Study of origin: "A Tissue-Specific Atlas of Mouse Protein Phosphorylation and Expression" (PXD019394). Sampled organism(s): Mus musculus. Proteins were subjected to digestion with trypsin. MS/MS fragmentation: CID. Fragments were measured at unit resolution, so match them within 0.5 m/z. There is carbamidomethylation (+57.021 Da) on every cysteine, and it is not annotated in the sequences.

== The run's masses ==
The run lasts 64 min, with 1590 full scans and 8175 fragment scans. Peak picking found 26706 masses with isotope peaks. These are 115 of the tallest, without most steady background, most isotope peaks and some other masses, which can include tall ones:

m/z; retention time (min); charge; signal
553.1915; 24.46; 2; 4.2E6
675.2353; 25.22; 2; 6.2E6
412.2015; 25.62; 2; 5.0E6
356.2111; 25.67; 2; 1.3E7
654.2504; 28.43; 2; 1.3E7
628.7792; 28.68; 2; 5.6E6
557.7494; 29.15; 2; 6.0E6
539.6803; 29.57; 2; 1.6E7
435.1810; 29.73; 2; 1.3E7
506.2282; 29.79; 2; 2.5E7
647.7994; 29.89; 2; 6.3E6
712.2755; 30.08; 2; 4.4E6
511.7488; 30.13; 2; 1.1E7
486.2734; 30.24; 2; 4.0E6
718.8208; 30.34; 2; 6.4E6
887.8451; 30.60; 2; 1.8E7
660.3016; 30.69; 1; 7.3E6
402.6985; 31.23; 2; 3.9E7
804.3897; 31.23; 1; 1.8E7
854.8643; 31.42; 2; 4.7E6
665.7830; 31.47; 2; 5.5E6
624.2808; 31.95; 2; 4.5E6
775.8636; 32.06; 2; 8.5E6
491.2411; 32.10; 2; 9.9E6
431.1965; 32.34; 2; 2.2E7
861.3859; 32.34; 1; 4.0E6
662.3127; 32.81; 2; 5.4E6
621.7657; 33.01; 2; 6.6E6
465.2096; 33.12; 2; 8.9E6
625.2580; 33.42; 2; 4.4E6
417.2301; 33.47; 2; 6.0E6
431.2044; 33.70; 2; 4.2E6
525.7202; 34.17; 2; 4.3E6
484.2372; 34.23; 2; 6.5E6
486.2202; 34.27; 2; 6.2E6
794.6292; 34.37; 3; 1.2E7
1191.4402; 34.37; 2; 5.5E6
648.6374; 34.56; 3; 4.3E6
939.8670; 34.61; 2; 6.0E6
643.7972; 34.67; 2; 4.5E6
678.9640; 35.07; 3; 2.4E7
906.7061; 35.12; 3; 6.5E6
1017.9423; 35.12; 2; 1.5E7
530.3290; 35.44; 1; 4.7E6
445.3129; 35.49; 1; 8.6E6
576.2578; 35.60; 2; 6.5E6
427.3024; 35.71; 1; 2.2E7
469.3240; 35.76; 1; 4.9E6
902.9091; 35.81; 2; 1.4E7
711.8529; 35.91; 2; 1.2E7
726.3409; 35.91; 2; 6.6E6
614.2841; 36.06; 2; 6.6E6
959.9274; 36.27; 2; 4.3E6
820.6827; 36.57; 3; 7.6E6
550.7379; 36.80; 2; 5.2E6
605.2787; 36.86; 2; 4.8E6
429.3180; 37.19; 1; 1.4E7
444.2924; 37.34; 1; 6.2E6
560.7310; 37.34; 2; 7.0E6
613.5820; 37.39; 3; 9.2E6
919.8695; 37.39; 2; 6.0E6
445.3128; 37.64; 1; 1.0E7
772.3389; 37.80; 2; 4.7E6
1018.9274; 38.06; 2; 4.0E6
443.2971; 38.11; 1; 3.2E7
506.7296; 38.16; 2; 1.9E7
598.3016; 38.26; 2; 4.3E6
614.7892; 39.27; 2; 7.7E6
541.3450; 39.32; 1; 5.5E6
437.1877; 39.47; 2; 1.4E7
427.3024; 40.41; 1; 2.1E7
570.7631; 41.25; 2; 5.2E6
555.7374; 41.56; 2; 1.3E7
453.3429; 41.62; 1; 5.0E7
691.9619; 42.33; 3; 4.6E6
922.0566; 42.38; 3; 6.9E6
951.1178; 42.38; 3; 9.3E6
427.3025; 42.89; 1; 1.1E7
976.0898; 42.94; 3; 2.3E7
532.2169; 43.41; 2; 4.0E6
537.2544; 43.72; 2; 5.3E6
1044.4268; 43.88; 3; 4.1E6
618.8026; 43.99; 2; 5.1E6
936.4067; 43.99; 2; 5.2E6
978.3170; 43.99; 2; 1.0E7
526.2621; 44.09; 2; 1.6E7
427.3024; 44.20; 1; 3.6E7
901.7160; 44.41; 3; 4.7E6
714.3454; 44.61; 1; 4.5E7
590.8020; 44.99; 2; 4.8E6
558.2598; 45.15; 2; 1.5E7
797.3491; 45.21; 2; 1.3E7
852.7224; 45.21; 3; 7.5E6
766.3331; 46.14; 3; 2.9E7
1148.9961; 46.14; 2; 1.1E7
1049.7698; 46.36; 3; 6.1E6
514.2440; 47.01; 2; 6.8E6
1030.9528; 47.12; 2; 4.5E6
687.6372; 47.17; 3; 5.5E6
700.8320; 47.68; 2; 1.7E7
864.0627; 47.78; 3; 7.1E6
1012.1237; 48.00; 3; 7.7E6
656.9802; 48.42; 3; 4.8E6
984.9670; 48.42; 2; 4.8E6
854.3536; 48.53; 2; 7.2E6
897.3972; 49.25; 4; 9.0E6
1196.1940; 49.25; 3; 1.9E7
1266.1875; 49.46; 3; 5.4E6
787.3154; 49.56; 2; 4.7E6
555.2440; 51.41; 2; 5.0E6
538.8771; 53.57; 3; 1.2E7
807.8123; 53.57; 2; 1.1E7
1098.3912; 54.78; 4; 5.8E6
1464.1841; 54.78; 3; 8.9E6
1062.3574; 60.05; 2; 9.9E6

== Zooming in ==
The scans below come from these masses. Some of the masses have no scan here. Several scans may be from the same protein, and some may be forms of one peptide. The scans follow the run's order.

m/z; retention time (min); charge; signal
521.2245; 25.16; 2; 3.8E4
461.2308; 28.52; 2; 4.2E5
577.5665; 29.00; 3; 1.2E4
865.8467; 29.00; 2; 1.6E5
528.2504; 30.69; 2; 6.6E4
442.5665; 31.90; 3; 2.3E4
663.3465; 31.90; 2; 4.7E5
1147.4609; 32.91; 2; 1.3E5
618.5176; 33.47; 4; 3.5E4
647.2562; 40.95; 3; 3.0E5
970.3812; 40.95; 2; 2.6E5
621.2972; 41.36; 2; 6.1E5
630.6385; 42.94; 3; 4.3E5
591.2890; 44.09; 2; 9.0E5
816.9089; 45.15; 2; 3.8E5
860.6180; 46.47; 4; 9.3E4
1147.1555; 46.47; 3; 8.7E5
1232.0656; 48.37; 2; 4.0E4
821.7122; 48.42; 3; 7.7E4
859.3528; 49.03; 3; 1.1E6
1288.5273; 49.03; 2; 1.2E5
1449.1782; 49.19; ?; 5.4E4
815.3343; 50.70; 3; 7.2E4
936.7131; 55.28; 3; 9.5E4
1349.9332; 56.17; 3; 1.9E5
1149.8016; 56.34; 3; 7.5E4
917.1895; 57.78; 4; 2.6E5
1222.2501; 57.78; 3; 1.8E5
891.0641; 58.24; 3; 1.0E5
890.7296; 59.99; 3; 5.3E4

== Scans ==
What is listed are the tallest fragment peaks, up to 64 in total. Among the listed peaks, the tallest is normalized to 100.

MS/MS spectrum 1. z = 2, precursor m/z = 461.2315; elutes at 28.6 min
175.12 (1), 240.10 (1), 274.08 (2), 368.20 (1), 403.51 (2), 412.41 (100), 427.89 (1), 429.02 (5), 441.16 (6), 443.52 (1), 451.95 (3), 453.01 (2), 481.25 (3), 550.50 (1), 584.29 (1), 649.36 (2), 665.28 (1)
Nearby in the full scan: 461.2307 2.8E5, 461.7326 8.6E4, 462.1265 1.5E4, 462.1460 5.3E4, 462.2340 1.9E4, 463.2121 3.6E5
Annotated peaks:
mz,ion
175.12,y1 +R
274.08,y2 +V
441.16,y3 +S(+79.97)
240.10,b2 +(-17.03)-QK
368.20,b3 +Q
481.25,b4 +I
584.29,y5-H3PO4
649.36,b6-H3PO4
412.41,precursor-H3PO4^2+
Proposed sequence: (-17.03)-QKQIS(+79.97)VR
Probability: 0.99
Source protein: Glycogen phosphorylase, brain form (Pygb, Q8CI94)

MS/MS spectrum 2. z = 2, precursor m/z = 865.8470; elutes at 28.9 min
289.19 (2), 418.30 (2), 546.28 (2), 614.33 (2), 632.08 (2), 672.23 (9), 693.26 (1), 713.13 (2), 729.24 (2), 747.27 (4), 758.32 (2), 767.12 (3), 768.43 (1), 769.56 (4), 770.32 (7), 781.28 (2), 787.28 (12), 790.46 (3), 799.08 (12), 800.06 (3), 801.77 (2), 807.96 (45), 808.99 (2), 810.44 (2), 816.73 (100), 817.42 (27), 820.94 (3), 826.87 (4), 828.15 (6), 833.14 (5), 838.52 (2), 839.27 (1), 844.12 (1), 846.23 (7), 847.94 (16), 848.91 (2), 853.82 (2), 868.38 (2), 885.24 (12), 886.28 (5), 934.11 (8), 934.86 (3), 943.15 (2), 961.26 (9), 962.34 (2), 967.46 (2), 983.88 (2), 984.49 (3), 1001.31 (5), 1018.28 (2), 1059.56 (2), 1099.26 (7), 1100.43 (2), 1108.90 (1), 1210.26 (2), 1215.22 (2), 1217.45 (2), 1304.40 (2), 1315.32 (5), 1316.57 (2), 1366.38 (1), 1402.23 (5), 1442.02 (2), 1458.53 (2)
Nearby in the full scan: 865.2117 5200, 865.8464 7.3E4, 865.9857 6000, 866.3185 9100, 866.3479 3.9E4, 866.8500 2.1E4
Annotated peaks:
mz,ion
289.19,y2 +NR
546.28,y4 +QE
713.13,y5 +S(+79.97)
885.24,y7 +DG
1099.26,y9 +DV
1315.32,y11 +SE
758.32,y13^2+ +LS
801.77,y14^2+ +S
747.27,b8
846.23,b9 +V
961.26,b10 +D
1018.28,b11 +G
672.23,y6-H3PO4
787.28,y7-H3PO4
886.28,y8-H3PO4
1001.31,y9-H3PO4
1217.45,y11-H3PO4
1304.40,y12-H3PO4
828.15,b9-H2O
1458.53,b15-H3PO4
816.73,precursor-H3PO4^2+
962.34,b10 iso1
1100.43,y9 iso1
Proposed sequence: AGSLSSEDVDGS(+79.97)QENR
Probability: 0.99
Source protein: Biorientation of chromosomes in cell division protein 1-like 1 (Bod1l, E9Q6J5)

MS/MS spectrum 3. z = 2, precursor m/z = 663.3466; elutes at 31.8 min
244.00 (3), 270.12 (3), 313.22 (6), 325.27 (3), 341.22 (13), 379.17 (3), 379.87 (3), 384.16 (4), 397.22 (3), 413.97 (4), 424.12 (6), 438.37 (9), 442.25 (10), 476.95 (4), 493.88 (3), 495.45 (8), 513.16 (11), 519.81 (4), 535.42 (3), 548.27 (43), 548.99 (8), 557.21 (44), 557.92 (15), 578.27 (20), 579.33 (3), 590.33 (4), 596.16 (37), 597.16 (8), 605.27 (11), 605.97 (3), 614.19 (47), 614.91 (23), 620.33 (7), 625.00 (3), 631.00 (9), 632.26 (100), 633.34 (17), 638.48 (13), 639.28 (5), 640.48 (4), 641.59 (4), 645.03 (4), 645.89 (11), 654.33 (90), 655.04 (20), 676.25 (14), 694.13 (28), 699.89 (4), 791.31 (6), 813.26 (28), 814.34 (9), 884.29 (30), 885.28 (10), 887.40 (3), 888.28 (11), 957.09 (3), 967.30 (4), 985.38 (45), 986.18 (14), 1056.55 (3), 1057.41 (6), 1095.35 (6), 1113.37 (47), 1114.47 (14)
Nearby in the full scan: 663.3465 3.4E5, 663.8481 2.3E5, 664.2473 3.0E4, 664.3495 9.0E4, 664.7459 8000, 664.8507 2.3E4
Annotated peaks:
mz,ion
244.00,y2 +PK
632.26,y6
813.26,y7 +T(+79.97)
884.29,y8 +A
985.38,y9 +T
1113.37,y11 +GA
557.21,y11^2+
270.12,b3 +LVG
442.25,b5 +AT
513.16,b6 +A
694.13,b7 +T(+79.97)
791.31,b8 +P
888.28,b9 +P
1095.35,y11-H2O
548.27,y11-H2O^2+
557.92,y12-H3PO4^2+
424.12,b5-H2O
596.16,b7-H3PO4
676.25,b7-H2O
313.22,a4
341.22,y3 or b4
614.19,precursor-H3PO4^2+
654.33,precursor-H2O^2+
597.16,b7-H3PO4 iso1
633.34,y6 iso1
814.34,y7 iso1
885.28,y8 iso1
986.18,y9 iso1
Proposed sequence: LVGATAT(+79.97)PPPPPK
Probability: 0.99
Source protein: UAP56-interacting factor (Fyttd1, Q91Z49)

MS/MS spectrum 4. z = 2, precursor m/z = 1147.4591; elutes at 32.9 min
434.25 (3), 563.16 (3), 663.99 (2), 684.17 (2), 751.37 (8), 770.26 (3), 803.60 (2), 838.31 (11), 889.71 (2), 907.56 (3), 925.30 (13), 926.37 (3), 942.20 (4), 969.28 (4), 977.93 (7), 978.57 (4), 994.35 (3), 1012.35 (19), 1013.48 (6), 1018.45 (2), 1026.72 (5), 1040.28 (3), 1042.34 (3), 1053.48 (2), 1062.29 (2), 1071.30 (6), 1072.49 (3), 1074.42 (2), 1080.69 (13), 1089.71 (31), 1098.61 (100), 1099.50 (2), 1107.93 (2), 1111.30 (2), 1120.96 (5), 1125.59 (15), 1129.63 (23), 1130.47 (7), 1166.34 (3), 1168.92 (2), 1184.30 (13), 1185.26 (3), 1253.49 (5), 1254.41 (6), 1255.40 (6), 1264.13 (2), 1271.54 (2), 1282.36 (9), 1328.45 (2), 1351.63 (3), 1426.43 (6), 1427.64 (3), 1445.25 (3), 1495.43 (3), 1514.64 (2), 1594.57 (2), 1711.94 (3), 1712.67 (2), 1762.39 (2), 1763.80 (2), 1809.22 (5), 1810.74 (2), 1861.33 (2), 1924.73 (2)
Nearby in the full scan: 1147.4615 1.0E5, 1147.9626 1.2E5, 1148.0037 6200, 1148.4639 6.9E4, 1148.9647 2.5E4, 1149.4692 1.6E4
Annotated peaks:
mz,ion
434.25,y3 +QMR
563.16,y4 +E
751.37,y6 +ST
838.31,y7 +S
1012.35,y9 +SS
1125.59,y10 +L
1426.43,y13 +GDE
1026.72,y18^2+
1040.28,b9
1282.36,b11 +EL
994.35,y9-H2O
1495.43,y14-H3PO4
977.93,y18-H3PO4^2+
684.17,b6-NH3
770.26,b7-H3PO4
942.20,b9-H3PO4
1071.30,b10-H3PO4
1184.30,b11-H3PO4
1271.54,b12-H3PO4
1762.39,b17-H3PO4
925.30,y8 or b8
1098.61,precursor-H3PO4^2+
1013.48,y9 iso1
1072.49,b10-H3PO4 iso1
1185.26,b11-H3PO4 iso1
Proposed sequence: IQQDSES(+79.97)GDELSSSSTEQMR
Probability: 0.70
Could also be: IQQDS(+79.97)ESGDELSSSSTEQMR (prob. 0.25)
Source protein: Rho GTPase-activating protein 12 (Arhgap12, Q8C0D4)

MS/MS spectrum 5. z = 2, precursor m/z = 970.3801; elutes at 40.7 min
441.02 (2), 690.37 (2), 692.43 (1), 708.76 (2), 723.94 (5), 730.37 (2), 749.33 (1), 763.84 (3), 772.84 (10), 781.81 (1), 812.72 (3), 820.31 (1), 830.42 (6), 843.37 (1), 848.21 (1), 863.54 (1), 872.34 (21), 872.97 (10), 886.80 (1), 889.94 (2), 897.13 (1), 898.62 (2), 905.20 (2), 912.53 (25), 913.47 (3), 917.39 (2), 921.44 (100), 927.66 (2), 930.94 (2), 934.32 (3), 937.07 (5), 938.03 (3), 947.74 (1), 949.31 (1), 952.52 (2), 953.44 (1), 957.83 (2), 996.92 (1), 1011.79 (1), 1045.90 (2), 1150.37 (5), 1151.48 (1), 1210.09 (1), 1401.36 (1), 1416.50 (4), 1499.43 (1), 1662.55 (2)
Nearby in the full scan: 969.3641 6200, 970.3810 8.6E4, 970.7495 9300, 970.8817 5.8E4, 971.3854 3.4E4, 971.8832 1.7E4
Annotated peaks:
mz,ion
934.32,y7
1150.37,y9 +SE
1416.50,y11 +S(+79.97)V
708.76,y11^2+
772.84,y13^2+ +GA
830.42,y14^2+ +D
917.39,y7-NH3
723.94,y13-H3PO4^2+
763.84,y13-H2O^2+
921.44,precursor-H3PO4^2+
1151.48,y9 iso1
Proposed sequence: S(+79.97)LDGAS(+79.97)VSENHEIYMK
Probability: 0.90
Could also be: S(+79.97)LDGASVS(+79.97)ENHEIYMK (prob. 0.10)
Source protein: Band 4.1-like protein 3 (Epb41l3, Q9WV92)

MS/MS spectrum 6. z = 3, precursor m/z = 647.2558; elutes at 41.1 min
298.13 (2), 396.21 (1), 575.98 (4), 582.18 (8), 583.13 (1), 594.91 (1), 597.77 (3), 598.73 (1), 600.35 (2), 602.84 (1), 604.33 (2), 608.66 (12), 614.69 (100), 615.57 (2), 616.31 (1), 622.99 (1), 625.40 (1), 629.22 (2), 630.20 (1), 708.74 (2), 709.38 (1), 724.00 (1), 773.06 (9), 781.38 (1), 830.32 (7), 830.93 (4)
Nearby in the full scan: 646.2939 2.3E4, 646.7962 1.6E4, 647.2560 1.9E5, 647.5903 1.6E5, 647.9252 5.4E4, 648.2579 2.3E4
Annotated peaks:
mz,ion
773.06,y13^2+
830.32,y14^2+ +D
298.13,b3-H3PO4
614.69,precursor-H3PO4^3+
Proposed sequence: S(+79.97)LDGASVS(+79.97)ENHEIYMK
Probability: 0.45
Could also be: S(+79.97)LDGAS(+79.97)VSENHEIYMK (prob. 0.40)
Source protein: Band 4.1-like protein 3 (Epb41l3, Q9WV92)

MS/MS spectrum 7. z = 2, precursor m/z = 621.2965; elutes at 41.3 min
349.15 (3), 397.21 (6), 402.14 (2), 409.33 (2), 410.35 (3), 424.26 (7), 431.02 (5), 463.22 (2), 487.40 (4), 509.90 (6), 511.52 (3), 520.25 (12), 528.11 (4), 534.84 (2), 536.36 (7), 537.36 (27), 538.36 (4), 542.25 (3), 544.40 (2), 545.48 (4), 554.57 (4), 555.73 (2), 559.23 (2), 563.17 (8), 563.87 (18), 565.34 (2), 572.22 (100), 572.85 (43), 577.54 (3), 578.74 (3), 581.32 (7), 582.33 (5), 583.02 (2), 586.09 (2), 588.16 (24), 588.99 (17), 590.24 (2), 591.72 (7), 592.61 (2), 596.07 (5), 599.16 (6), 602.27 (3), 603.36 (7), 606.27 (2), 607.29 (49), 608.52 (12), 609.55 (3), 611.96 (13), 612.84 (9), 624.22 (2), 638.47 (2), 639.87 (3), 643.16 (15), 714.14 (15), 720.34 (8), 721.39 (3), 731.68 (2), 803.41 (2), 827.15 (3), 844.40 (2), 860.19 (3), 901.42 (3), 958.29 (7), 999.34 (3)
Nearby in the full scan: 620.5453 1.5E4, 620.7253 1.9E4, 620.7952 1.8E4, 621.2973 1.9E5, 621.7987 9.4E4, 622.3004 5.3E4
Annotated peaks:
mz,ion
349.15,y3 +SSR
463.22,y4 +N
520.25,y5 +G
607.29,y6 +S
720.34,y7 +I
901.42,y8 +T(+79.97)
958.29,y9 +G
803.41,y8-H3PO4
424.26,b5-H3PO4
537.36,b6-H3PO4
624.22,b7-H3PO4
572.22,precursor-H3PO4^2+
538.36,b6-H3PO4 iso1
721.39,y7 iso1
Proposed sequence: LGLGT(+79.97)ISGNSSR
Probability: 0.98
Source protein: Myotubularin-related protein 13 (Sbf2, E9PXF8)

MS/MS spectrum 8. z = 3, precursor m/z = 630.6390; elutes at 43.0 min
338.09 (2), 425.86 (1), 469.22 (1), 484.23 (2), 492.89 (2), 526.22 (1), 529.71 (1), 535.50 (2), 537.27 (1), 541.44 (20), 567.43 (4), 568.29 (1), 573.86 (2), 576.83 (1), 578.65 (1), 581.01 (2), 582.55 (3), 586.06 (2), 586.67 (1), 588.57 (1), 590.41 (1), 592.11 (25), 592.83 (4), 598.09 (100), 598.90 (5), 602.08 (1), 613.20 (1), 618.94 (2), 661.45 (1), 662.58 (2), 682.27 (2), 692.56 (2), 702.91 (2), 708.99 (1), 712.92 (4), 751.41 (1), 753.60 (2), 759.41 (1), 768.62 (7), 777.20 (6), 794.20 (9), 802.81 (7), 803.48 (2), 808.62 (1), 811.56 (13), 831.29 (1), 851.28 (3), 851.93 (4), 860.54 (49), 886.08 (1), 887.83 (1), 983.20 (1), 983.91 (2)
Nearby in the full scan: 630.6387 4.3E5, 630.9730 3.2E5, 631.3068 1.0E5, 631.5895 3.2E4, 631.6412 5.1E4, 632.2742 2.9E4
Annotated peaks:
mz,ion
662.58,y11^2+
712.92,y12^2+ +T
860.54,y14^2+ +S(+79.97)Q
338.09,b3 +GIS(+79.97)
794.20,b7
484.23,y4-NH3
811.56,y14-H3PO4^2+
541.44,y14-H3PO4^3+
598.09,precursor-H3PO4^3+
Proposed sequence: GIS(+79.97)QTNLITTVT(+79.97)PEKK
Probability: 0.70
Could also be: GIS(+79.97)QTNLIT(+79.97)TVTPEKK (prob. 0.10); GIS(+79.97)QTNLITT(+79.97)VTPEKK (prob. 0.05)
Source protein: Band 4.1-like protein 3 (Epb41l3, Q9WV92)

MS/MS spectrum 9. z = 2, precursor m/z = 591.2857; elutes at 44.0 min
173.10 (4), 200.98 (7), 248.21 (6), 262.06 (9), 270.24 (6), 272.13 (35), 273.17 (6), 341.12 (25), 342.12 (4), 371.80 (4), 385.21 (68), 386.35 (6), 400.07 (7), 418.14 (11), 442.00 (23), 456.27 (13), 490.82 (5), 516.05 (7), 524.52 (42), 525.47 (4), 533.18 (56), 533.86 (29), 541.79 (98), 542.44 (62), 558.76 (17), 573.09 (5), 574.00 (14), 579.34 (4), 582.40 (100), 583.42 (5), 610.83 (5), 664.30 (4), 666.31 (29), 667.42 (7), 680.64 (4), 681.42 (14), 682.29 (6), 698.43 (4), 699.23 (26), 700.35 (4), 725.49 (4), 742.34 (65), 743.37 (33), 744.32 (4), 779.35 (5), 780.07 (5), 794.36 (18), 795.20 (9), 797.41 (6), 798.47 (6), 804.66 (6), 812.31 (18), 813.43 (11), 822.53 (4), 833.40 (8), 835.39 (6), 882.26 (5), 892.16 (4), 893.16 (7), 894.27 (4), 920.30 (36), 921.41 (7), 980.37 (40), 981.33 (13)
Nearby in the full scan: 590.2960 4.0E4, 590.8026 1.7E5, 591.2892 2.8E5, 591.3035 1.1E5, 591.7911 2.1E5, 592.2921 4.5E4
Annotated peaks:
mz,ion
272.13,y2 +PR
385.21,y3 +L
456.27,y4 +A
666.31,y6 +PL
833.40,y7 +S(+79.97)
920.30,y8 +S
262.06,b2 +FN
516.05,b4 +SS(+79.97)
797.41,b7 +PLA
822.53,y8-H3PO4
418.14,b4-H3PO4
699.23,b7-H3PO4
779.35,b7-H2O
812.31,b8-H3PO4
542.44,precursor-H3PO4^2+
582.40,precursor-H2O^2+
386.35,y3 iso1
667.42,y6 iso1
700.35,b7-H3PO4 iso1
813.43,b8-H3PO4 iso1
921.41,y8 iso1
Proposed sequence: FNSS(+79.97)PLALPR
Probability: 0.80
Could also be: FNS(+79.97)SPLALPR (prob. 0.05)
Source protein: BEN domain containing 2 (Bend2, A0A140LIQ5)

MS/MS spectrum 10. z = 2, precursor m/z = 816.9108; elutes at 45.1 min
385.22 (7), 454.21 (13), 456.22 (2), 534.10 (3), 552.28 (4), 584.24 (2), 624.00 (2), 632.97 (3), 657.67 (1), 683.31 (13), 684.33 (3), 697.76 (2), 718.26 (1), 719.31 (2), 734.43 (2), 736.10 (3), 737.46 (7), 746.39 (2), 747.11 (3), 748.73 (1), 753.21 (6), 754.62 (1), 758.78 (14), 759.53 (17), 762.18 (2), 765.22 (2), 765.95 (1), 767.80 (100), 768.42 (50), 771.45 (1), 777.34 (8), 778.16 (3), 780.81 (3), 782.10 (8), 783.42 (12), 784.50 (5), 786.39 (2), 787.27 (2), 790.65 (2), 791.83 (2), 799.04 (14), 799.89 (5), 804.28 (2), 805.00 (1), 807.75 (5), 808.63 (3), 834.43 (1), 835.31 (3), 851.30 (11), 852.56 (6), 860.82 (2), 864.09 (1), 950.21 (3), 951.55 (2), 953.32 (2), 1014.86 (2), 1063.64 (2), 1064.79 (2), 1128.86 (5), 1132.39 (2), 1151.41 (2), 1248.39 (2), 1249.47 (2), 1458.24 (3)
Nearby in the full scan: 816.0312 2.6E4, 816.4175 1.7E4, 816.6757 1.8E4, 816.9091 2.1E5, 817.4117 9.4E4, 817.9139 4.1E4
Annotated peaks:
mz,ion
385.22,y3 +PIR
737.46,y6 +GKS(+79.97)
851.30,y7 +N
632.97,y11^2+
683.31,b7
782.10,b8 +V
454.21,y4-H3PO4
534.10,y4-H2O
719.31,y6-H2O
753.21,y7-H3PO4
852.56,y8-H3PO4
767.80,precursor-H3PO4^2+
684.33,b7 iso1
Proposed sequence: (-17.03)-QSGLSNLVNGKS(+79.97)PIR
Probability: 0.99
Source protein: E3 ubiquitin-protein ligase TRIM33 (Trim33, Q99PP7)

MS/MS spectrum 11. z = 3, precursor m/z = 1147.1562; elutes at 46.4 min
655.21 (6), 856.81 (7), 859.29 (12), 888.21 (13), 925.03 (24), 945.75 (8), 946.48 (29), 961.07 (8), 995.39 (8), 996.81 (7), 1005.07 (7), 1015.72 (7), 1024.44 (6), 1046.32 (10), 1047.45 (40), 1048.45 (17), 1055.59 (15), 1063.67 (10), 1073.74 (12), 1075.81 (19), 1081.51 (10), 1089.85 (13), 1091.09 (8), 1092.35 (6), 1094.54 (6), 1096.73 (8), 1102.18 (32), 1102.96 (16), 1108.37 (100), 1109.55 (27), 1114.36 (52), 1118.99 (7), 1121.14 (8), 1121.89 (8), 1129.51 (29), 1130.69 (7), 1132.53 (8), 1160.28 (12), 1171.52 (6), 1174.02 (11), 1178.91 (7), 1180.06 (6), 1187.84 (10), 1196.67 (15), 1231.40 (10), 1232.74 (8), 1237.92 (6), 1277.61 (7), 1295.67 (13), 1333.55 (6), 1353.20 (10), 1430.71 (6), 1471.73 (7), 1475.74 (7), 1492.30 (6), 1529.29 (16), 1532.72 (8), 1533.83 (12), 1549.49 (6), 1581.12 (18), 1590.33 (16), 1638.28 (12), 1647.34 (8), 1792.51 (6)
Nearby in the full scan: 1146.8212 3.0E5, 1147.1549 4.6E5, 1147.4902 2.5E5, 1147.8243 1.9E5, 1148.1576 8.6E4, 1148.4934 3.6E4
Annotated peaks:
mz,ion
859.29,y7
946.48,y8 +S
1047.45,y9 +T
1160.28,y10 +I
925.03,y17^2+
1174.02,y21^2+
1295.67,y23^2+ +QD
1353.20,y24^2+ +D
1092.35,b10
1647.34,b15
888.21,b16^2+ +Q
945.75,b17^2+ +D
1196.67,b22^2+
1533.83,b28^2+
1549.49,b15-H3PO4
1792.51,b17-H3PO4
1005.07,b19-H3PO4^2+
1055.59,b20-H3PO4^2+
1237.92,b23-H2O^2+
1581.12,b29-H2O^2+
1187.84,b22-NH3^2+ or b22-H2O^2+
1231.40,y11 or y22^2+
1590.33,b14 or b29^2+
1114.36,precursor-H3PO4^3+
1048.45,y9 iso1
Proposed sequence: SAGS(+79.97)PS(+79.97)SDQDEKQLGQDESTAITSEQNDILK as its M+1 isotope
Probability: 0.35
Could also be: S(+79.97)AGS(+79.97)PSSDQDEKQLGQDESTAITSEQNDILK as its M+1 isotope (prob. 0.30); SAGS(+79.97)PSS(+79.97)DQDEKQLGQDESTAITSEQNDILK as its M+1 isotope (prob. 0.20); S(+79.97)AGSPS(+79.97)SDQDEKQLGQDESTAITSEQNDILK as its M+1 isotope (prob. 0.05)
Source protein: Protein PRRC2C (Prrc2c, Q3TLH4)

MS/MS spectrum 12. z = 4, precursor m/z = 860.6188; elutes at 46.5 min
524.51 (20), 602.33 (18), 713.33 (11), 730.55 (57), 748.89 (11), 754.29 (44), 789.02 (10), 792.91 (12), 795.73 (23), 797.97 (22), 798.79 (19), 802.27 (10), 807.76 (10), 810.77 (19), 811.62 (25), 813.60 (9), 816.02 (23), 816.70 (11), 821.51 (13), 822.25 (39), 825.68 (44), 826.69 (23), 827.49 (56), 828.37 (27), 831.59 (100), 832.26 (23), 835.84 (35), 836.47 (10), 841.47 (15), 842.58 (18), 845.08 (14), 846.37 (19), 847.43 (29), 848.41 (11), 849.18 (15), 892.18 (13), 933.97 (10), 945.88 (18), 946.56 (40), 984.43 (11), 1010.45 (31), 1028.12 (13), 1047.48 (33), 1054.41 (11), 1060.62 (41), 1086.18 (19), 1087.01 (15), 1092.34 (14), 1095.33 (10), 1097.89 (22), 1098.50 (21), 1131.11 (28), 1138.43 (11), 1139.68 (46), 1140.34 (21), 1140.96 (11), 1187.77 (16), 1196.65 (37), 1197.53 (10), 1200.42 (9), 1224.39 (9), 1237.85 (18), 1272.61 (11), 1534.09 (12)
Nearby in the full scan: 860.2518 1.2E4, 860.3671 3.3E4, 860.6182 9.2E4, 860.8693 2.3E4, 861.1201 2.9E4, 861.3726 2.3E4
Annotated peaks:
mz,ion
602.33,y5
730.55,y6 +Q
946.56,y8 +SE
1047.48,y9 +T
524.51,y9^2+
849.18,b8
1092.34,b10 +QD
945.88,b17^2+
1010.45,b18^2+ +E
1140.34,b21^2+ +STA
1196.65,b22^2+ +I
1534.09,b28^2+
841.47,y7-H2O
1131.11,b21-H2O^2+
835.84,precursor-H3PO4^4+
Proposed sequence: SAGS(+79.97)PS(+79.97)SDQDEKQLGQDESTAITSEQNDILK as its M+1 isotope
Probability: 0.30
Could also be: SAGS(+79.97)PSS(+79.97)DQDEKQLGQDESTAITSEQNDILK as its M+1 isotope (prob. 0.25); S(+79.97)AGS(+79.97)PSSDQDEKQLGQDESTAITSEQNDILK as its M+1 isotope (prob. 0.20); SAGSPS(+79.97)S(+79.97)DQDEKQLGQDESTAITSEQNDILK as its M+1 isotope (prob. 0.05)
Source protein: Protein PRRC2C (Prrc2c, Q3TLH4), if the peptide is right

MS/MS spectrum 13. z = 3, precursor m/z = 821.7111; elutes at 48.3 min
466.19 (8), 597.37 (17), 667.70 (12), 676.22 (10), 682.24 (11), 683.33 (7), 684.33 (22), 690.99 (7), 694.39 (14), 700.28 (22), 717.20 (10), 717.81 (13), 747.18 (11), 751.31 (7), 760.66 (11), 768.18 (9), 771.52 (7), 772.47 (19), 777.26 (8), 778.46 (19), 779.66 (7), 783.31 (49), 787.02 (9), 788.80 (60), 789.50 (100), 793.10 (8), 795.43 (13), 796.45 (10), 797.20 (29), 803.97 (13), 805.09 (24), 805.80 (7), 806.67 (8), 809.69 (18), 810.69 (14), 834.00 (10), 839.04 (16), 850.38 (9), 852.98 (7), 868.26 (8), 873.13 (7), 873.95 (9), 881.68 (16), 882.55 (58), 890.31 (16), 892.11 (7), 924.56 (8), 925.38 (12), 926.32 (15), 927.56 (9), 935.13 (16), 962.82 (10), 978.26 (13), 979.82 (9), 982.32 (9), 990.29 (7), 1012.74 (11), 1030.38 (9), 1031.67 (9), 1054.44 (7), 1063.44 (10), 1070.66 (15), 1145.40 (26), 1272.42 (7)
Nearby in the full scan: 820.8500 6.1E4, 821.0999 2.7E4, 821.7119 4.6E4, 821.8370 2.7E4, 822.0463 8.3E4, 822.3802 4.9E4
Annotated peaks:
mz,ion
466.19,y3 +QYR
597.37,y4 +M
684.33,y5 +S
797.20,y6 +I
926.32,y7 +E
1070.66,y9 +GS
839.04,y15^2+
882.55,y16^2+ +S
982.32,y18^2+ +SL
700.28,b7
1030.38,b11
834.00,b17^2+
1063.44,b21^2+
682.24,b7-H2O
760.66,y13^2+ or b16-H2O^2+
890.31,b18^2+ or y17-H3PO4^2+
Proposed sequence: NGSLQSLSVGSS(+79.97)PVGSEISMQYR
Probability: 0.95
Source protein: Protein AF-10 (Mllt10, O54826)

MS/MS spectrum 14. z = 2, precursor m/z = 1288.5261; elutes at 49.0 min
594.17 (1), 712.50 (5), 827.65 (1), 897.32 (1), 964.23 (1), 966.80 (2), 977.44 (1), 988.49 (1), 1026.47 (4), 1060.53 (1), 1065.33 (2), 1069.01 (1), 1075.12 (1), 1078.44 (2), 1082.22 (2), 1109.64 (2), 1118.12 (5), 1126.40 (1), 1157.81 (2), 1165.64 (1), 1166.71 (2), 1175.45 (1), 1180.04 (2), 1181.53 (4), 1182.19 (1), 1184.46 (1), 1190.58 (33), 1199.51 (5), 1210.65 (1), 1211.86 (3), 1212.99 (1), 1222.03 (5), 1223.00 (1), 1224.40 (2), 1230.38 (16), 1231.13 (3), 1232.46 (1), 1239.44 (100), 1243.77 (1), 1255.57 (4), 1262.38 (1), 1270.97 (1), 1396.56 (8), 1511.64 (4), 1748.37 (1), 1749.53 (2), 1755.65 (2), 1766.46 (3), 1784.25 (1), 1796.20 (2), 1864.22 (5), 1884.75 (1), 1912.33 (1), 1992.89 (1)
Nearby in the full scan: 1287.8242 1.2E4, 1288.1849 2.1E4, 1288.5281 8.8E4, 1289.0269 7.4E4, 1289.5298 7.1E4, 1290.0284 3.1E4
Annotated peaks:
mz,ion
712.50,y6
1396.56,y12
1511.64,y13 +D
1026.47,y17^2+
1224.40,y20^2+ +NS(+79.97)D
1180.04,b10
1864.22,b16
1082.22,b10-H3PO4
1766.46,b16-H3PO4
1239.44,precursor-H3PO4^2+
Proposed sequence: AGNS(+79.97)DS(+79.97)EEDDANERVDLILEPK
Probability: 0.99
Source protein: WASH complex subunit 2 (Washc2, Q6PGL7)

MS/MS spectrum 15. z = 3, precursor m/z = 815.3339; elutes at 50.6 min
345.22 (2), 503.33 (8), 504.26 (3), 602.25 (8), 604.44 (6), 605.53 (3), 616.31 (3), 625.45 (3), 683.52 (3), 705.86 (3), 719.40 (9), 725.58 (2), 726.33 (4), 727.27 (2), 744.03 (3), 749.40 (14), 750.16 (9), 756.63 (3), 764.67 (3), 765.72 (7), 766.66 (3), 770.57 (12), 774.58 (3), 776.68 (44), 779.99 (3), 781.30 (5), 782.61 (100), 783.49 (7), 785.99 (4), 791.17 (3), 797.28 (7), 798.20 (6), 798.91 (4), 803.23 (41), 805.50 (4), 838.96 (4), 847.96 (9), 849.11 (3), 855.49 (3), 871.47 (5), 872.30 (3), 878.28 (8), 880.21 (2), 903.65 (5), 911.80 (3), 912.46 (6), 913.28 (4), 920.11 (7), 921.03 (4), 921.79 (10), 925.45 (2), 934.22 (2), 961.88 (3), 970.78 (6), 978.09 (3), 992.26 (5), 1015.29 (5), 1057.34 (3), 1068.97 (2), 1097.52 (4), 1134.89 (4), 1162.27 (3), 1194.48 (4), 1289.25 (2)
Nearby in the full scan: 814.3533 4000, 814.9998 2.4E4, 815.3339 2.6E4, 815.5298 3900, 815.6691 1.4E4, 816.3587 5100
Annotated peaks:
mz,ion
345.22,y3 +LGR
503.33,y5 +GT
604.44,y6 +T
719.40,y7 +D
1015.29,y9 +S(+79.97)E
625.45,y11^2+ +SF
726.33,y13^2+ +SD
847.96,y15^2+ +EN
978.09,y17^2+ +LF
602.25,b5
878.28,b7 +FE
992.26,b8 +N
1194.48,b10 +SD
1134.89,b20^2+
1068.97,y19-H3PO4^2+
871.47,b15-H3PO4^2+
1057.34,b19-H3PO4^2+
749.40,b6 or b13-H3PO4^2+
921.79,b16-H3PO4^2+ or y16^2+
782.61,precursor-H3PO4^3+
605.53,y6 iso1
Proposed sequence: AHS(+79.97)LLFENSDSFS(+79.97)EDTGTLGR as its M+1 isotope
Probability: 0.55
Could also be: AHS(+79.97)LLFENSDS(+79.97)FSEDTGTLGR as its M+1 isotope (prob. 0.40)
Source protein: Phosphatase and actin regulator 4 (Phactr4, Q501J7)

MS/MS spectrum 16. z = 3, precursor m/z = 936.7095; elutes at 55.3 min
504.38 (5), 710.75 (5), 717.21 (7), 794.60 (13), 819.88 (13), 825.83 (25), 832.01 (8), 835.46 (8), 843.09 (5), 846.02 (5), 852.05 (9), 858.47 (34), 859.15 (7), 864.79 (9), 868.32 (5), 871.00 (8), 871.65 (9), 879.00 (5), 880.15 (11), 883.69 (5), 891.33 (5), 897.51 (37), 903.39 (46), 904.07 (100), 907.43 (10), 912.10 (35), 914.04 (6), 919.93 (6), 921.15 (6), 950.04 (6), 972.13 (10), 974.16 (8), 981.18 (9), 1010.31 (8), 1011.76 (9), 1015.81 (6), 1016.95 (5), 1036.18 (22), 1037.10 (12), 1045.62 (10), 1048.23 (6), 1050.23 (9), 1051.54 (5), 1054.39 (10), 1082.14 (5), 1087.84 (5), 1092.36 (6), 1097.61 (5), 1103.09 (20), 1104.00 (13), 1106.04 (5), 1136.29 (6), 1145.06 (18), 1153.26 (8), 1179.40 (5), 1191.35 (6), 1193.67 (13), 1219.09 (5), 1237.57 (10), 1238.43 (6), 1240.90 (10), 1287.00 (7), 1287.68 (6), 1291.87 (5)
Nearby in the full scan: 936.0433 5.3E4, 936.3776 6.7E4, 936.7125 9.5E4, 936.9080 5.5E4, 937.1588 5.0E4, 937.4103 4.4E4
Annotated peaks:
mz,ion
835.46,y7
1287.00,y21^2+
858.47,y21^3+
717.21,b5
1054.39,y19-H3PO4^2+
1145.06,y20-H3PO4^2+
1051.54,b18-H3PO4^2+
794.60,b13-H3PO4^2+ or y14^2+
904.07,precursor-H3PO4^3+
Proposed sequence: YAWT(+79.97)DEEEDAN(+0.98)S(+79.97)LTADNLEKFGK as its M+1 isotope
Probability: 0.25
Could also be: YAWT(+79.97)DEEEDANS(+79.97)LTADNLEKFGK as its M+2 isotope (prob. 0.25); YAWT(+79.97)DEEEDANSLT(+79.97)ADNLEKFGK as its M+2 isotope (prob. 0.10); Y(+79.97)AWTDEEEDANS(+79.97)LTADNLEKFGK as its M+2 isotope (prob. 0.05)
Source protein: Centrosomal protein of 131 kDa (Cep131, Q62036), if the peptide is right

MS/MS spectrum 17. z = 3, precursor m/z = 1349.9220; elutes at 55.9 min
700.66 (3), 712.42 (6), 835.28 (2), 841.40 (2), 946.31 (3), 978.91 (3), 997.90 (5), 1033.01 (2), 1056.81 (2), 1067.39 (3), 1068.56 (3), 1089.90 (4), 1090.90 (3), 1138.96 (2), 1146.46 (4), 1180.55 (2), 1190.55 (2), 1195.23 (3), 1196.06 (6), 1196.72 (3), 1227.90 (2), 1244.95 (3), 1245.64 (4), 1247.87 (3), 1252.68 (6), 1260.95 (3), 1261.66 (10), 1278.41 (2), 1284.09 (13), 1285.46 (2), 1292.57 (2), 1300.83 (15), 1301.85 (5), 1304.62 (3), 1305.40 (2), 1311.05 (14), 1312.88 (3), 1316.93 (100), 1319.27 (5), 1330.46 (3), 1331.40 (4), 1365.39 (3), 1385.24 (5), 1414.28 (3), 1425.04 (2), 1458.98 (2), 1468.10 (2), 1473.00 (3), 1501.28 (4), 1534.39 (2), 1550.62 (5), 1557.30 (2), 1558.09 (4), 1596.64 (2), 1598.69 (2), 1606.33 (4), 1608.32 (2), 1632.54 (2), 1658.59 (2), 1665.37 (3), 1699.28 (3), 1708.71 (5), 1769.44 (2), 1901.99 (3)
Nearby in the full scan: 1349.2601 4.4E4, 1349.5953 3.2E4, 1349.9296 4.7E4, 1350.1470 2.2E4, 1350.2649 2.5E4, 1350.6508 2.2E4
Annotated peaks:
mz,ion
712.42,y6
841.40,y7 +E
1244.95,y20^2+
1414.28,y24^2+
1550.62,y27^2+ +GSQ(+0.98)
835.28,b8
1278.41,b13
1304.62,b24^2+
1089.90,y18-H3PO4^2+
1146.46,y19-H3PO4^2+
1252.68,y21-H3PO4^2+
1365.39,y24-H3PO4^2+
1261.66,b13-NH3
1316.93,precursor-H3PO4^3+
Proposed sequence: MDTGEVSDIGSQ(+0.98)GAPIVLS(+79.97)DS(+79.97)EEEEMIILEPEKNPK
Probability: 0.50
Could also be: MDTGEVSDIGSQGAPIVLS(+79.97)DS(+79.97)EEEEMIILEPEKNPK as its M+1 isotope (prob. 0.35)
Source protein: Exosome complex component RRP45 (Exosc9, Q9JHI7)

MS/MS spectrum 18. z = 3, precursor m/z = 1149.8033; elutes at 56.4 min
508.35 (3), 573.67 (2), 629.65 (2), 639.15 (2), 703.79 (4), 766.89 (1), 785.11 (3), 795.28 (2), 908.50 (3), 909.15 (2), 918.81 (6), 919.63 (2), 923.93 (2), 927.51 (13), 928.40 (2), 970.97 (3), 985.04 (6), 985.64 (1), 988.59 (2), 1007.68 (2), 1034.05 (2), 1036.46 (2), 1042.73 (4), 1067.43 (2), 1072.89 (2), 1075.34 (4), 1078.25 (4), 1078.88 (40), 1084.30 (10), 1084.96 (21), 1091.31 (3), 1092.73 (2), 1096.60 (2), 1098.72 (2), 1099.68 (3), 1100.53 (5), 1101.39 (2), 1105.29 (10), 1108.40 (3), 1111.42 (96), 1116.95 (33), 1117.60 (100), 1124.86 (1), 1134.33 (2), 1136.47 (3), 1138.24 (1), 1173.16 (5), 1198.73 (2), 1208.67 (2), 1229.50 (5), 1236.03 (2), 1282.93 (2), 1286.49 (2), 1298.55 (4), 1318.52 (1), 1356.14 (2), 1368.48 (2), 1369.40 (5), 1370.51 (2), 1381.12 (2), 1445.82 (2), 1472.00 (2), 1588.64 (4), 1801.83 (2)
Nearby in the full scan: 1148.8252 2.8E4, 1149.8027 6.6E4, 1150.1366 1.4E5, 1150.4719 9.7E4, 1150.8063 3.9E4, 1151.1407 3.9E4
Annotated peaks:
mz,ion
508.35,y9^2+
785.11,y13^2+
927.51,y15^2+ +ER
985.04,y16^2+ +D
1108.40,y18^2+ +MD
1075.34,y26^3+
639.15,b6-H3PO4
1117.60,precursor-H3PO4^3+
Proposed sequence: (-17.03)-QLS(+79.97)ESESS(+79.97)LEMDDERYFNEMSAQGLRPR
Probability: 0.30
Could also be: (-17.03)-QLS(+79.97)ESES(+79.97)SLEMDDERYFNEMSAQGLRPR (prob. 0.25); (-17.03)-QLSES(+79.97)ESS(+79.97)LEMDDERYFNEMSAQGLRPR (prob. 0.15); (-17.03)-QLSES(+79.97)ES(+79.97)SLEMDDERYFNEMSAQGLRPR (prob. 0.15)
Source protein: Coiled-coil domain-containing protein 6 (Ccdc6, D3YZP9)

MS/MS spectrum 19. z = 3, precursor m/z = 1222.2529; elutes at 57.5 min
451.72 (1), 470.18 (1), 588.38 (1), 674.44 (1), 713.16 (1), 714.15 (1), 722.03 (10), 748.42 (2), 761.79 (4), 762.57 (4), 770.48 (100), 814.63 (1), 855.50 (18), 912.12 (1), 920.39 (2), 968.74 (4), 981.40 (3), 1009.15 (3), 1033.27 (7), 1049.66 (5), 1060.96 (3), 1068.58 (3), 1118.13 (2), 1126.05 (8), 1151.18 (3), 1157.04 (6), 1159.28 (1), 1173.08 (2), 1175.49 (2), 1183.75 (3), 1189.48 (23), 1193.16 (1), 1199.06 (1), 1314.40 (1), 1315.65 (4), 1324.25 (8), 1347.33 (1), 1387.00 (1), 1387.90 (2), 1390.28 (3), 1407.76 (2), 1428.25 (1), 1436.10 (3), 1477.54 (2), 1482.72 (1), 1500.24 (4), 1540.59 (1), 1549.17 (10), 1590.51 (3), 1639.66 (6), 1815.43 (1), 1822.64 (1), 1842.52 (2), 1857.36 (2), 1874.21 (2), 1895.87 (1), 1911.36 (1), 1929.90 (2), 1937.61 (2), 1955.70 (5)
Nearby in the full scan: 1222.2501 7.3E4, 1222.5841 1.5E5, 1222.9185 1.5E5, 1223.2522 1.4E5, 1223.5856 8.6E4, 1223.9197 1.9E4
Annotated peaks:
mz,ion
722.03,y14^2+
770.48,y15^2+ +P
855.50,y17^2+ +GL
968.74,y19^2+ +LI
1068.58,y21^2+ +LS
1126.05,y22^2+ +D
1324.25,y26^2+
1407.76,y27^2+ +S(+79.97)
1436.10,y28^2+ +G
1549.17,y30^2+ +PE
1033.27,y30^3+
1639.66,y31^2+ +T(+79.97)
1151.18,y33^3+ +TA
1955.70,b18
1060.96,y31-H3PO4^3+
920.39,b9-H3PO4
1189.48,precursor-H3PO4^3+
Proposed sequence: TITAT(+79.97)PEGS(+79.97)PEAVDLSLIGLPPPMSQRPGSASATR
Probability: 0.80
Source protein: Centrosomal protein of 131 kDa (Cep131, Q62036), if the peptide is right

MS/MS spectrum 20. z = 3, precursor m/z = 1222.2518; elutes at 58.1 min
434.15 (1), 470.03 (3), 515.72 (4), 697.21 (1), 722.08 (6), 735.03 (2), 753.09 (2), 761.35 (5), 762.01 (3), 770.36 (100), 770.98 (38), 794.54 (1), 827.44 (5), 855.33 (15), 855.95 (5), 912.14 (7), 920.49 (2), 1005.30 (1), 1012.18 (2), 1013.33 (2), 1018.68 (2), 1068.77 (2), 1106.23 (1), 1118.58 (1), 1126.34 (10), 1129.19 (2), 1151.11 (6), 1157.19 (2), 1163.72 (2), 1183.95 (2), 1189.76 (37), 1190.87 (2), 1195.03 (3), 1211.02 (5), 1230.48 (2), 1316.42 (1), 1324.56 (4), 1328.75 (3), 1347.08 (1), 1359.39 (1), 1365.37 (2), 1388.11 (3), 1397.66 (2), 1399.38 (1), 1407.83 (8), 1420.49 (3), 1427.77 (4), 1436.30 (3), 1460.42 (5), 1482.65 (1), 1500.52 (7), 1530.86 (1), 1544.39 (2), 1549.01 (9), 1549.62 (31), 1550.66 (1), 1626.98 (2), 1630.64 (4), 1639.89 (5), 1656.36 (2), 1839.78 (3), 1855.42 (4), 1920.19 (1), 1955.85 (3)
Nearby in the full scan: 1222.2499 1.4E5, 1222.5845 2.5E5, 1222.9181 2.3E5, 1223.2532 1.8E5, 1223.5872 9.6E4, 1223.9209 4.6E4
Annotated peaks:
mz,ion
515.72,y10^2+
722.08,y14^2+
770.36,y15^2+ +P
855.33,y17^2+ +GL
912.14,y18^2+ +I
1126.34,y22^2+
1211.02,y24^2+ +AV
1324.56,y26^2+ +PE
1407.83,y27^2+ +S(+79.97)
1436.30,y28^2+ +G
1549.62,y30^2+ +PE
1639.89,y31^2+ +T(+79.97)
1151.11,y33^3+ +TA
1955.85,b18
1230.48,y12-H2O
1328.75,y13-NH3
1189.76,precursor-H3PO4^3+
Proposed sequence: TITAT(+79.97)PEGS(+79.97)PEAVDLSLIGLPPPMSQRPGSASATR
Probability: 0.60
Could also be: T(+79.97)ITATPEGS(+79.97)PEAVDLSLIGLPPPMSQRPGSASATR (prob. 0.20); TIT(+79.97)ATPEGS(+79.97)PEAVDLSLIGLPPPMSQRPGSASATR (prob. 0.15)
Source protein: Centrosomal protein of 131 kDa (Cep131, Q62036)

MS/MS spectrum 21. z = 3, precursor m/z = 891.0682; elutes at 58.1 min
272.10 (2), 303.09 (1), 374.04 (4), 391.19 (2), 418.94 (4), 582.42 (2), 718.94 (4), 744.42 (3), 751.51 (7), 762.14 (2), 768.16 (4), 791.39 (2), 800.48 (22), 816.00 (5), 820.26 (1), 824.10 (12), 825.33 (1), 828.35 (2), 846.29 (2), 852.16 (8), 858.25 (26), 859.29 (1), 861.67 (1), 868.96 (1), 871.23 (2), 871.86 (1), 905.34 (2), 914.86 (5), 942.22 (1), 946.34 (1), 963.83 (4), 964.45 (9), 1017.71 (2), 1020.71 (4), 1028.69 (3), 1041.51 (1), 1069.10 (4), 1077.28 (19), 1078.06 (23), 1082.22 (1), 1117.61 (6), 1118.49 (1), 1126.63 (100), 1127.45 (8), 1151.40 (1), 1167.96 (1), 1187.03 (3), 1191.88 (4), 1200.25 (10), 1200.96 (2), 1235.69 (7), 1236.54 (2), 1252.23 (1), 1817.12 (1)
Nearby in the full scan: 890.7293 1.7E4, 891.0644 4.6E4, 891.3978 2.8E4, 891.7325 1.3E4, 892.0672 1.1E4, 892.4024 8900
Annotated peaks:
mz,ion
816.00,y14^2+
963.83,y16^2+ +S(+79.97)E
1020.71,y17^2+ +L
1078.06,y18^2+ +D
1126.63,y19^2+ +P
751.51,y19^3+
1235.69,y21^2+ +AF
824.10,y21^3+
744.42,b7
914.86,y16-H3PO4^2+
1069.10,y18-H2O^2+
1117.61,y19-H2O^2+
1187.03,y21-H3PO4^2+
1200.25,y20^2+ or b21^2+
858.25,precursor-H3PO4^3+
Proposed sequence: SLAFPDLS(+79.97)EGS(+79.97)STEDLFQSVKPR as its M+1 isotope
Probability: 0.20
Could also be: SLAFPDLS(+79.97)EGSS(+79.97)TEDLFQSVKPR as its M+1 isotope (prob. 0.15); SLAFPDLSEGS(+79.97)S(+79.97)TEDLFQSVKPR as its M+1 isotope (prob. 0.15); SLAFPDLS(+79.97)EGSST(+79.97)EDLFQSVKPR as its M+1 isotope (prob. 0.10)
Source protein: WASH complex subunit 2 (Washc2, Q6PGL7), if the peptide is right

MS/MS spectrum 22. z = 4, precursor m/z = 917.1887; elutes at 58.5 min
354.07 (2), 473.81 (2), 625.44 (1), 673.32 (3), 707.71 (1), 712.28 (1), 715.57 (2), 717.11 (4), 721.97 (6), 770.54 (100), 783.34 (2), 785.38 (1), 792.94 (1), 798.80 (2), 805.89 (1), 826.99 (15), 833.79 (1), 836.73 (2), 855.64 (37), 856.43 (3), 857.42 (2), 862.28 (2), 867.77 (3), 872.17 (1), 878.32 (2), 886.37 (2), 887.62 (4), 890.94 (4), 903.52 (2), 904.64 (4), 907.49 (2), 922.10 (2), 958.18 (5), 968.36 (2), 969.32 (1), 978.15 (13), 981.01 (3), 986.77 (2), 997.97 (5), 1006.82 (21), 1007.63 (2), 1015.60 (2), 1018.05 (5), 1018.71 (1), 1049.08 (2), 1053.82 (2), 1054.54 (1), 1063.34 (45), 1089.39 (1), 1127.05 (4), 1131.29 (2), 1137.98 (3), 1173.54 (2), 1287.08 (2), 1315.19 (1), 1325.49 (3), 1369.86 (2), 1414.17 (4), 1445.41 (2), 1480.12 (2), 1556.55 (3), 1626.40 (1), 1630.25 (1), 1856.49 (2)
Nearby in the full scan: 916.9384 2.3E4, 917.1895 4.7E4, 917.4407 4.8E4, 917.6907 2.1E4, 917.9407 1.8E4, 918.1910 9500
Annotated peaks:
mz,ion
673.32,y13^2+
721.97,y14^2+ +P
770.54,y15^2+ +P
826.99,y16^2+ +L
855.64,y17^2+ +G
922.10,b17^2+
978.15,b18^2+ +I
1006.82,b19^2+ +G
997.97,b19-H2O^2+
1063.34,b20^2+ or b21-H3PO4^2+
Proposed sequence: TITAT(+79.97)PEGS(+79.97)PEAVDLSLIGLPPPMSQRPGSASATR as its M+1 isotope
Probability: 0.45
Could also be: T(+79.97)ITATPEGS(+79.97)PEAVDLSLIGLPPPMSQRPGSASATR as its M+1 isotope (prob. 0.10); TITAT(+79.97)PEGSPEAVDLS(+79.97)LIGLPPPMSQRPGSASATR as its M+1 isotope (prob. 0.05); T(+79.97)ITAT(+79.97)PEGSPEAVDLSLIGLPPPMSQRPGSASATR as its M+1 isotope (prob. 0.05)
Source protein: Centrosomal protein of 131 kDa (Cep131, Q62036), if the peptide is right

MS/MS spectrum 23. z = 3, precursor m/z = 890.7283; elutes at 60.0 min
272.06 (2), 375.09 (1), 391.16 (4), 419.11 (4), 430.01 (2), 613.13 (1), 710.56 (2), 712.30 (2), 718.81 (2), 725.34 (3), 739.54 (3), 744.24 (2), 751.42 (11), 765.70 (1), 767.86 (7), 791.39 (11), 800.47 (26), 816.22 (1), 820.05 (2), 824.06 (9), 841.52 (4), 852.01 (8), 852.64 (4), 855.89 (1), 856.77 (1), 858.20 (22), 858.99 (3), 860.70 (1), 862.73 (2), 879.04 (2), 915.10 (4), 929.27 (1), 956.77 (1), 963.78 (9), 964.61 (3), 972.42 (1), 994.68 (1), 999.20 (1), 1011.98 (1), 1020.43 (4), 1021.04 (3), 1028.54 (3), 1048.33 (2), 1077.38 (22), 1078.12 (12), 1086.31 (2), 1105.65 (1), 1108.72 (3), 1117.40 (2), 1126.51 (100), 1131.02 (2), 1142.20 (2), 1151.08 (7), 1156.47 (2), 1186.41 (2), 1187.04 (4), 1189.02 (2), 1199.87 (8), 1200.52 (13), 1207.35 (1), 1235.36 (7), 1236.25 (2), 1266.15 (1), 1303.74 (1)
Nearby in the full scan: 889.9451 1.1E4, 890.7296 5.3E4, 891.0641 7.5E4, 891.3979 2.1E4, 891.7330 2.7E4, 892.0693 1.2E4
Annotated peaks:
mz,ion
963.78,y16^2+
1020.43,y17^2+ +L
1078.12,y18^2+ +D
1126.51,y19^2+ +P
824.06,y21^3+ +AF
419.11,b4
915.10,y16-H3PO4^2+
791.39,y21-H3PO4^3+
751.42,b14^2+ or y19^3+
1077.38,b19-H2O^2+ or y19-H3PO4^2+
858.20,precursor-H3PO4^3+
Proposed sequence: SLAFPDLSEGS(+79.97)STEDLFQS(+79.97)VKPR
Probability: 0.25
Could also be: SLAFPDLSEGSS(+79.97)TEDLFQS(+79.97)VKPR (prob. 0.25); SLAFPDLS(+79.97)EGSSTEDLFQS(+79.97)VKPR (prob. 0.10); SLAFPDLSEGSST(+79.97)EDLFQS(+79.97)VKPR (prob. 0.10)
Source protein: WASH complex subunit 2 (Washc2, Q6PGL7), if the peptide is right

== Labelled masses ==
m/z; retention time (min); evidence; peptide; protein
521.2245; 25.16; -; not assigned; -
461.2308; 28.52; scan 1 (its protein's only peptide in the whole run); (-17.03)-QKQIS(+79.97)VR; Pygb (rests on one peptide)
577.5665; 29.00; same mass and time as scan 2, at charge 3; AGSLSSEDVDGS(+79.97)QENR; Bod1l
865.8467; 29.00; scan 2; AGSLSSEDVDGS(+79.97)QENR; Bod1l
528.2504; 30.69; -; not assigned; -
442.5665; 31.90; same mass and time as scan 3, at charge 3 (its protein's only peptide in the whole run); LVGATAT(+79.97)PPPPPK; Fyttd1 (rests on one peptide)
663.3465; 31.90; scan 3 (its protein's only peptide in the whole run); LVGATAT(+79.97)PPPPPK; Fyttd1 (rests on one peptide)
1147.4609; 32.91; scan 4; IQQDSES(+79.97)GDELSSSSTEQMR (site uncertain); Arhgap12
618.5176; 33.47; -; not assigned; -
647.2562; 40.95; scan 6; S(+79.97)LDGASVS(+79.97)ENHEIYMK (site uncertain); Epb41l3
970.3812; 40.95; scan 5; S(+79.97)LDGAS(+79.97)VSENHEIYMK (site uncertain); Epb41l3
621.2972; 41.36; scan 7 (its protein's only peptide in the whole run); LGLGT(+79.97)ISGNSSR; Sbf2 (rests on one peptide)
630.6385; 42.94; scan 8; GIS(+79.97)QTNLITTVT(+79.97)PEKK (site uncertain); Epb41l3
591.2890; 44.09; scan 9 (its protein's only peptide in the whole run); FNSS(+79.97)PLALPR (site uncertain); Bend2 (rests on one peptide)
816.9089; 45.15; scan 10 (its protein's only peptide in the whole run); (-17.03)-QSGLSNLVNGKS(+79.97)PIR; Trim33 (rests on one peptide)
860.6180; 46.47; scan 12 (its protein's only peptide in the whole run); SAGS(+79.97)PS(+79.97)SDQDEKQLGQDESTAITSEQNDILK as its M+1 isotope (only a guess); Prrc2c, if the peptide is right (rests on one peptide)
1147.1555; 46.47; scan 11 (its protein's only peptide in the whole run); SAGS(+79.97)PS(+79.97)SDQDEKQLGQDESTAITSEQNDILK as its M+1 isotope (site uncertain); Prrc2c (rests on one peptide)
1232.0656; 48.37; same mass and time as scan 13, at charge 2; NGSLQSLSVGSS(+79.97)PVGSEISMQYR; Mllt10
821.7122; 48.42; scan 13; NGSLQSLSVGSS(+79.97)PVGSEISMQYR; Mllt10
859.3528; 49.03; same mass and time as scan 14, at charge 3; AGNS(+79.97)DS(+79.97)EEDDANERVDLILEPK; Washc2
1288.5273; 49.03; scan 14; AGNS(+79.97)DS(+79.97)EEDDANERVDLILEPK; Washc2
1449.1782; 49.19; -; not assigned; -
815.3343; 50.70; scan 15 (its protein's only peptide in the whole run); AHS(+79.97)LLFENSDSFS(+79.97)EDTGTLGR as its M+1 isotope (site uncertain); Phactr4 (rests on one peptide)
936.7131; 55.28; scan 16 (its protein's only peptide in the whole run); YAWT(+79.97)DEEEDAN(+0.98)S(+79.97)LTADNLEKFGK as its M+1 isotope (only a guess); Cep131, if the peptide is right (rests on one peptide)
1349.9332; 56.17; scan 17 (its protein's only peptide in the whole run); MDTGEVSDIGSQ(+0.98)GAPIVLS(+79.97)DS(+79.97)EEEEMIILEPEKNPK (uncertain); Exosc9 (rests on one peptide)
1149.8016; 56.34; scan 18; (-17.03)-QLS(+79.97)ESESS(+79.97)LEMDDERYFNEMSAQGLRPR (site uncertain); Ccdc6
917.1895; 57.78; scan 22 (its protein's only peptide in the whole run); TITAT(+79.97)PEGS(+79.97)PEAVDLSLIGLPPPMSQRPGSASATR as its M+1 isotope (only a guess); Cep131, if the peptide is right (rests on one peptide)
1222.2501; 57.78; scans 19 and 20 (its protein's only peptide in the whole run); TITAT(+79.97)PEGS(+79.97)PEAVDLSLIGLPPPMSQRPGSASATR (uncertain); Cep131, if the peptide is right (rests on one peptide)
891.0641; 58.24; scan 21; SLAFPDLS(+79.97)EGS(+79.97)STEDLFQSVKPR as its M+1 isotope (only a guess); Washc2, if the peptide is right
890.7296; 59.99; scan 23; SLAFPDLSEGS(+79.97)STEDLFQS(+79.97)VKPR (only a guess); Washc2, if the peptide is right

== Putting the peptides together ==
- Scans 5, 6 and 8: 2 peptides of Band 4.1-like protein 3 (Epb41l3, Q9WV92). These scans cover residues 451-466 and 484-499 of its 929 residues.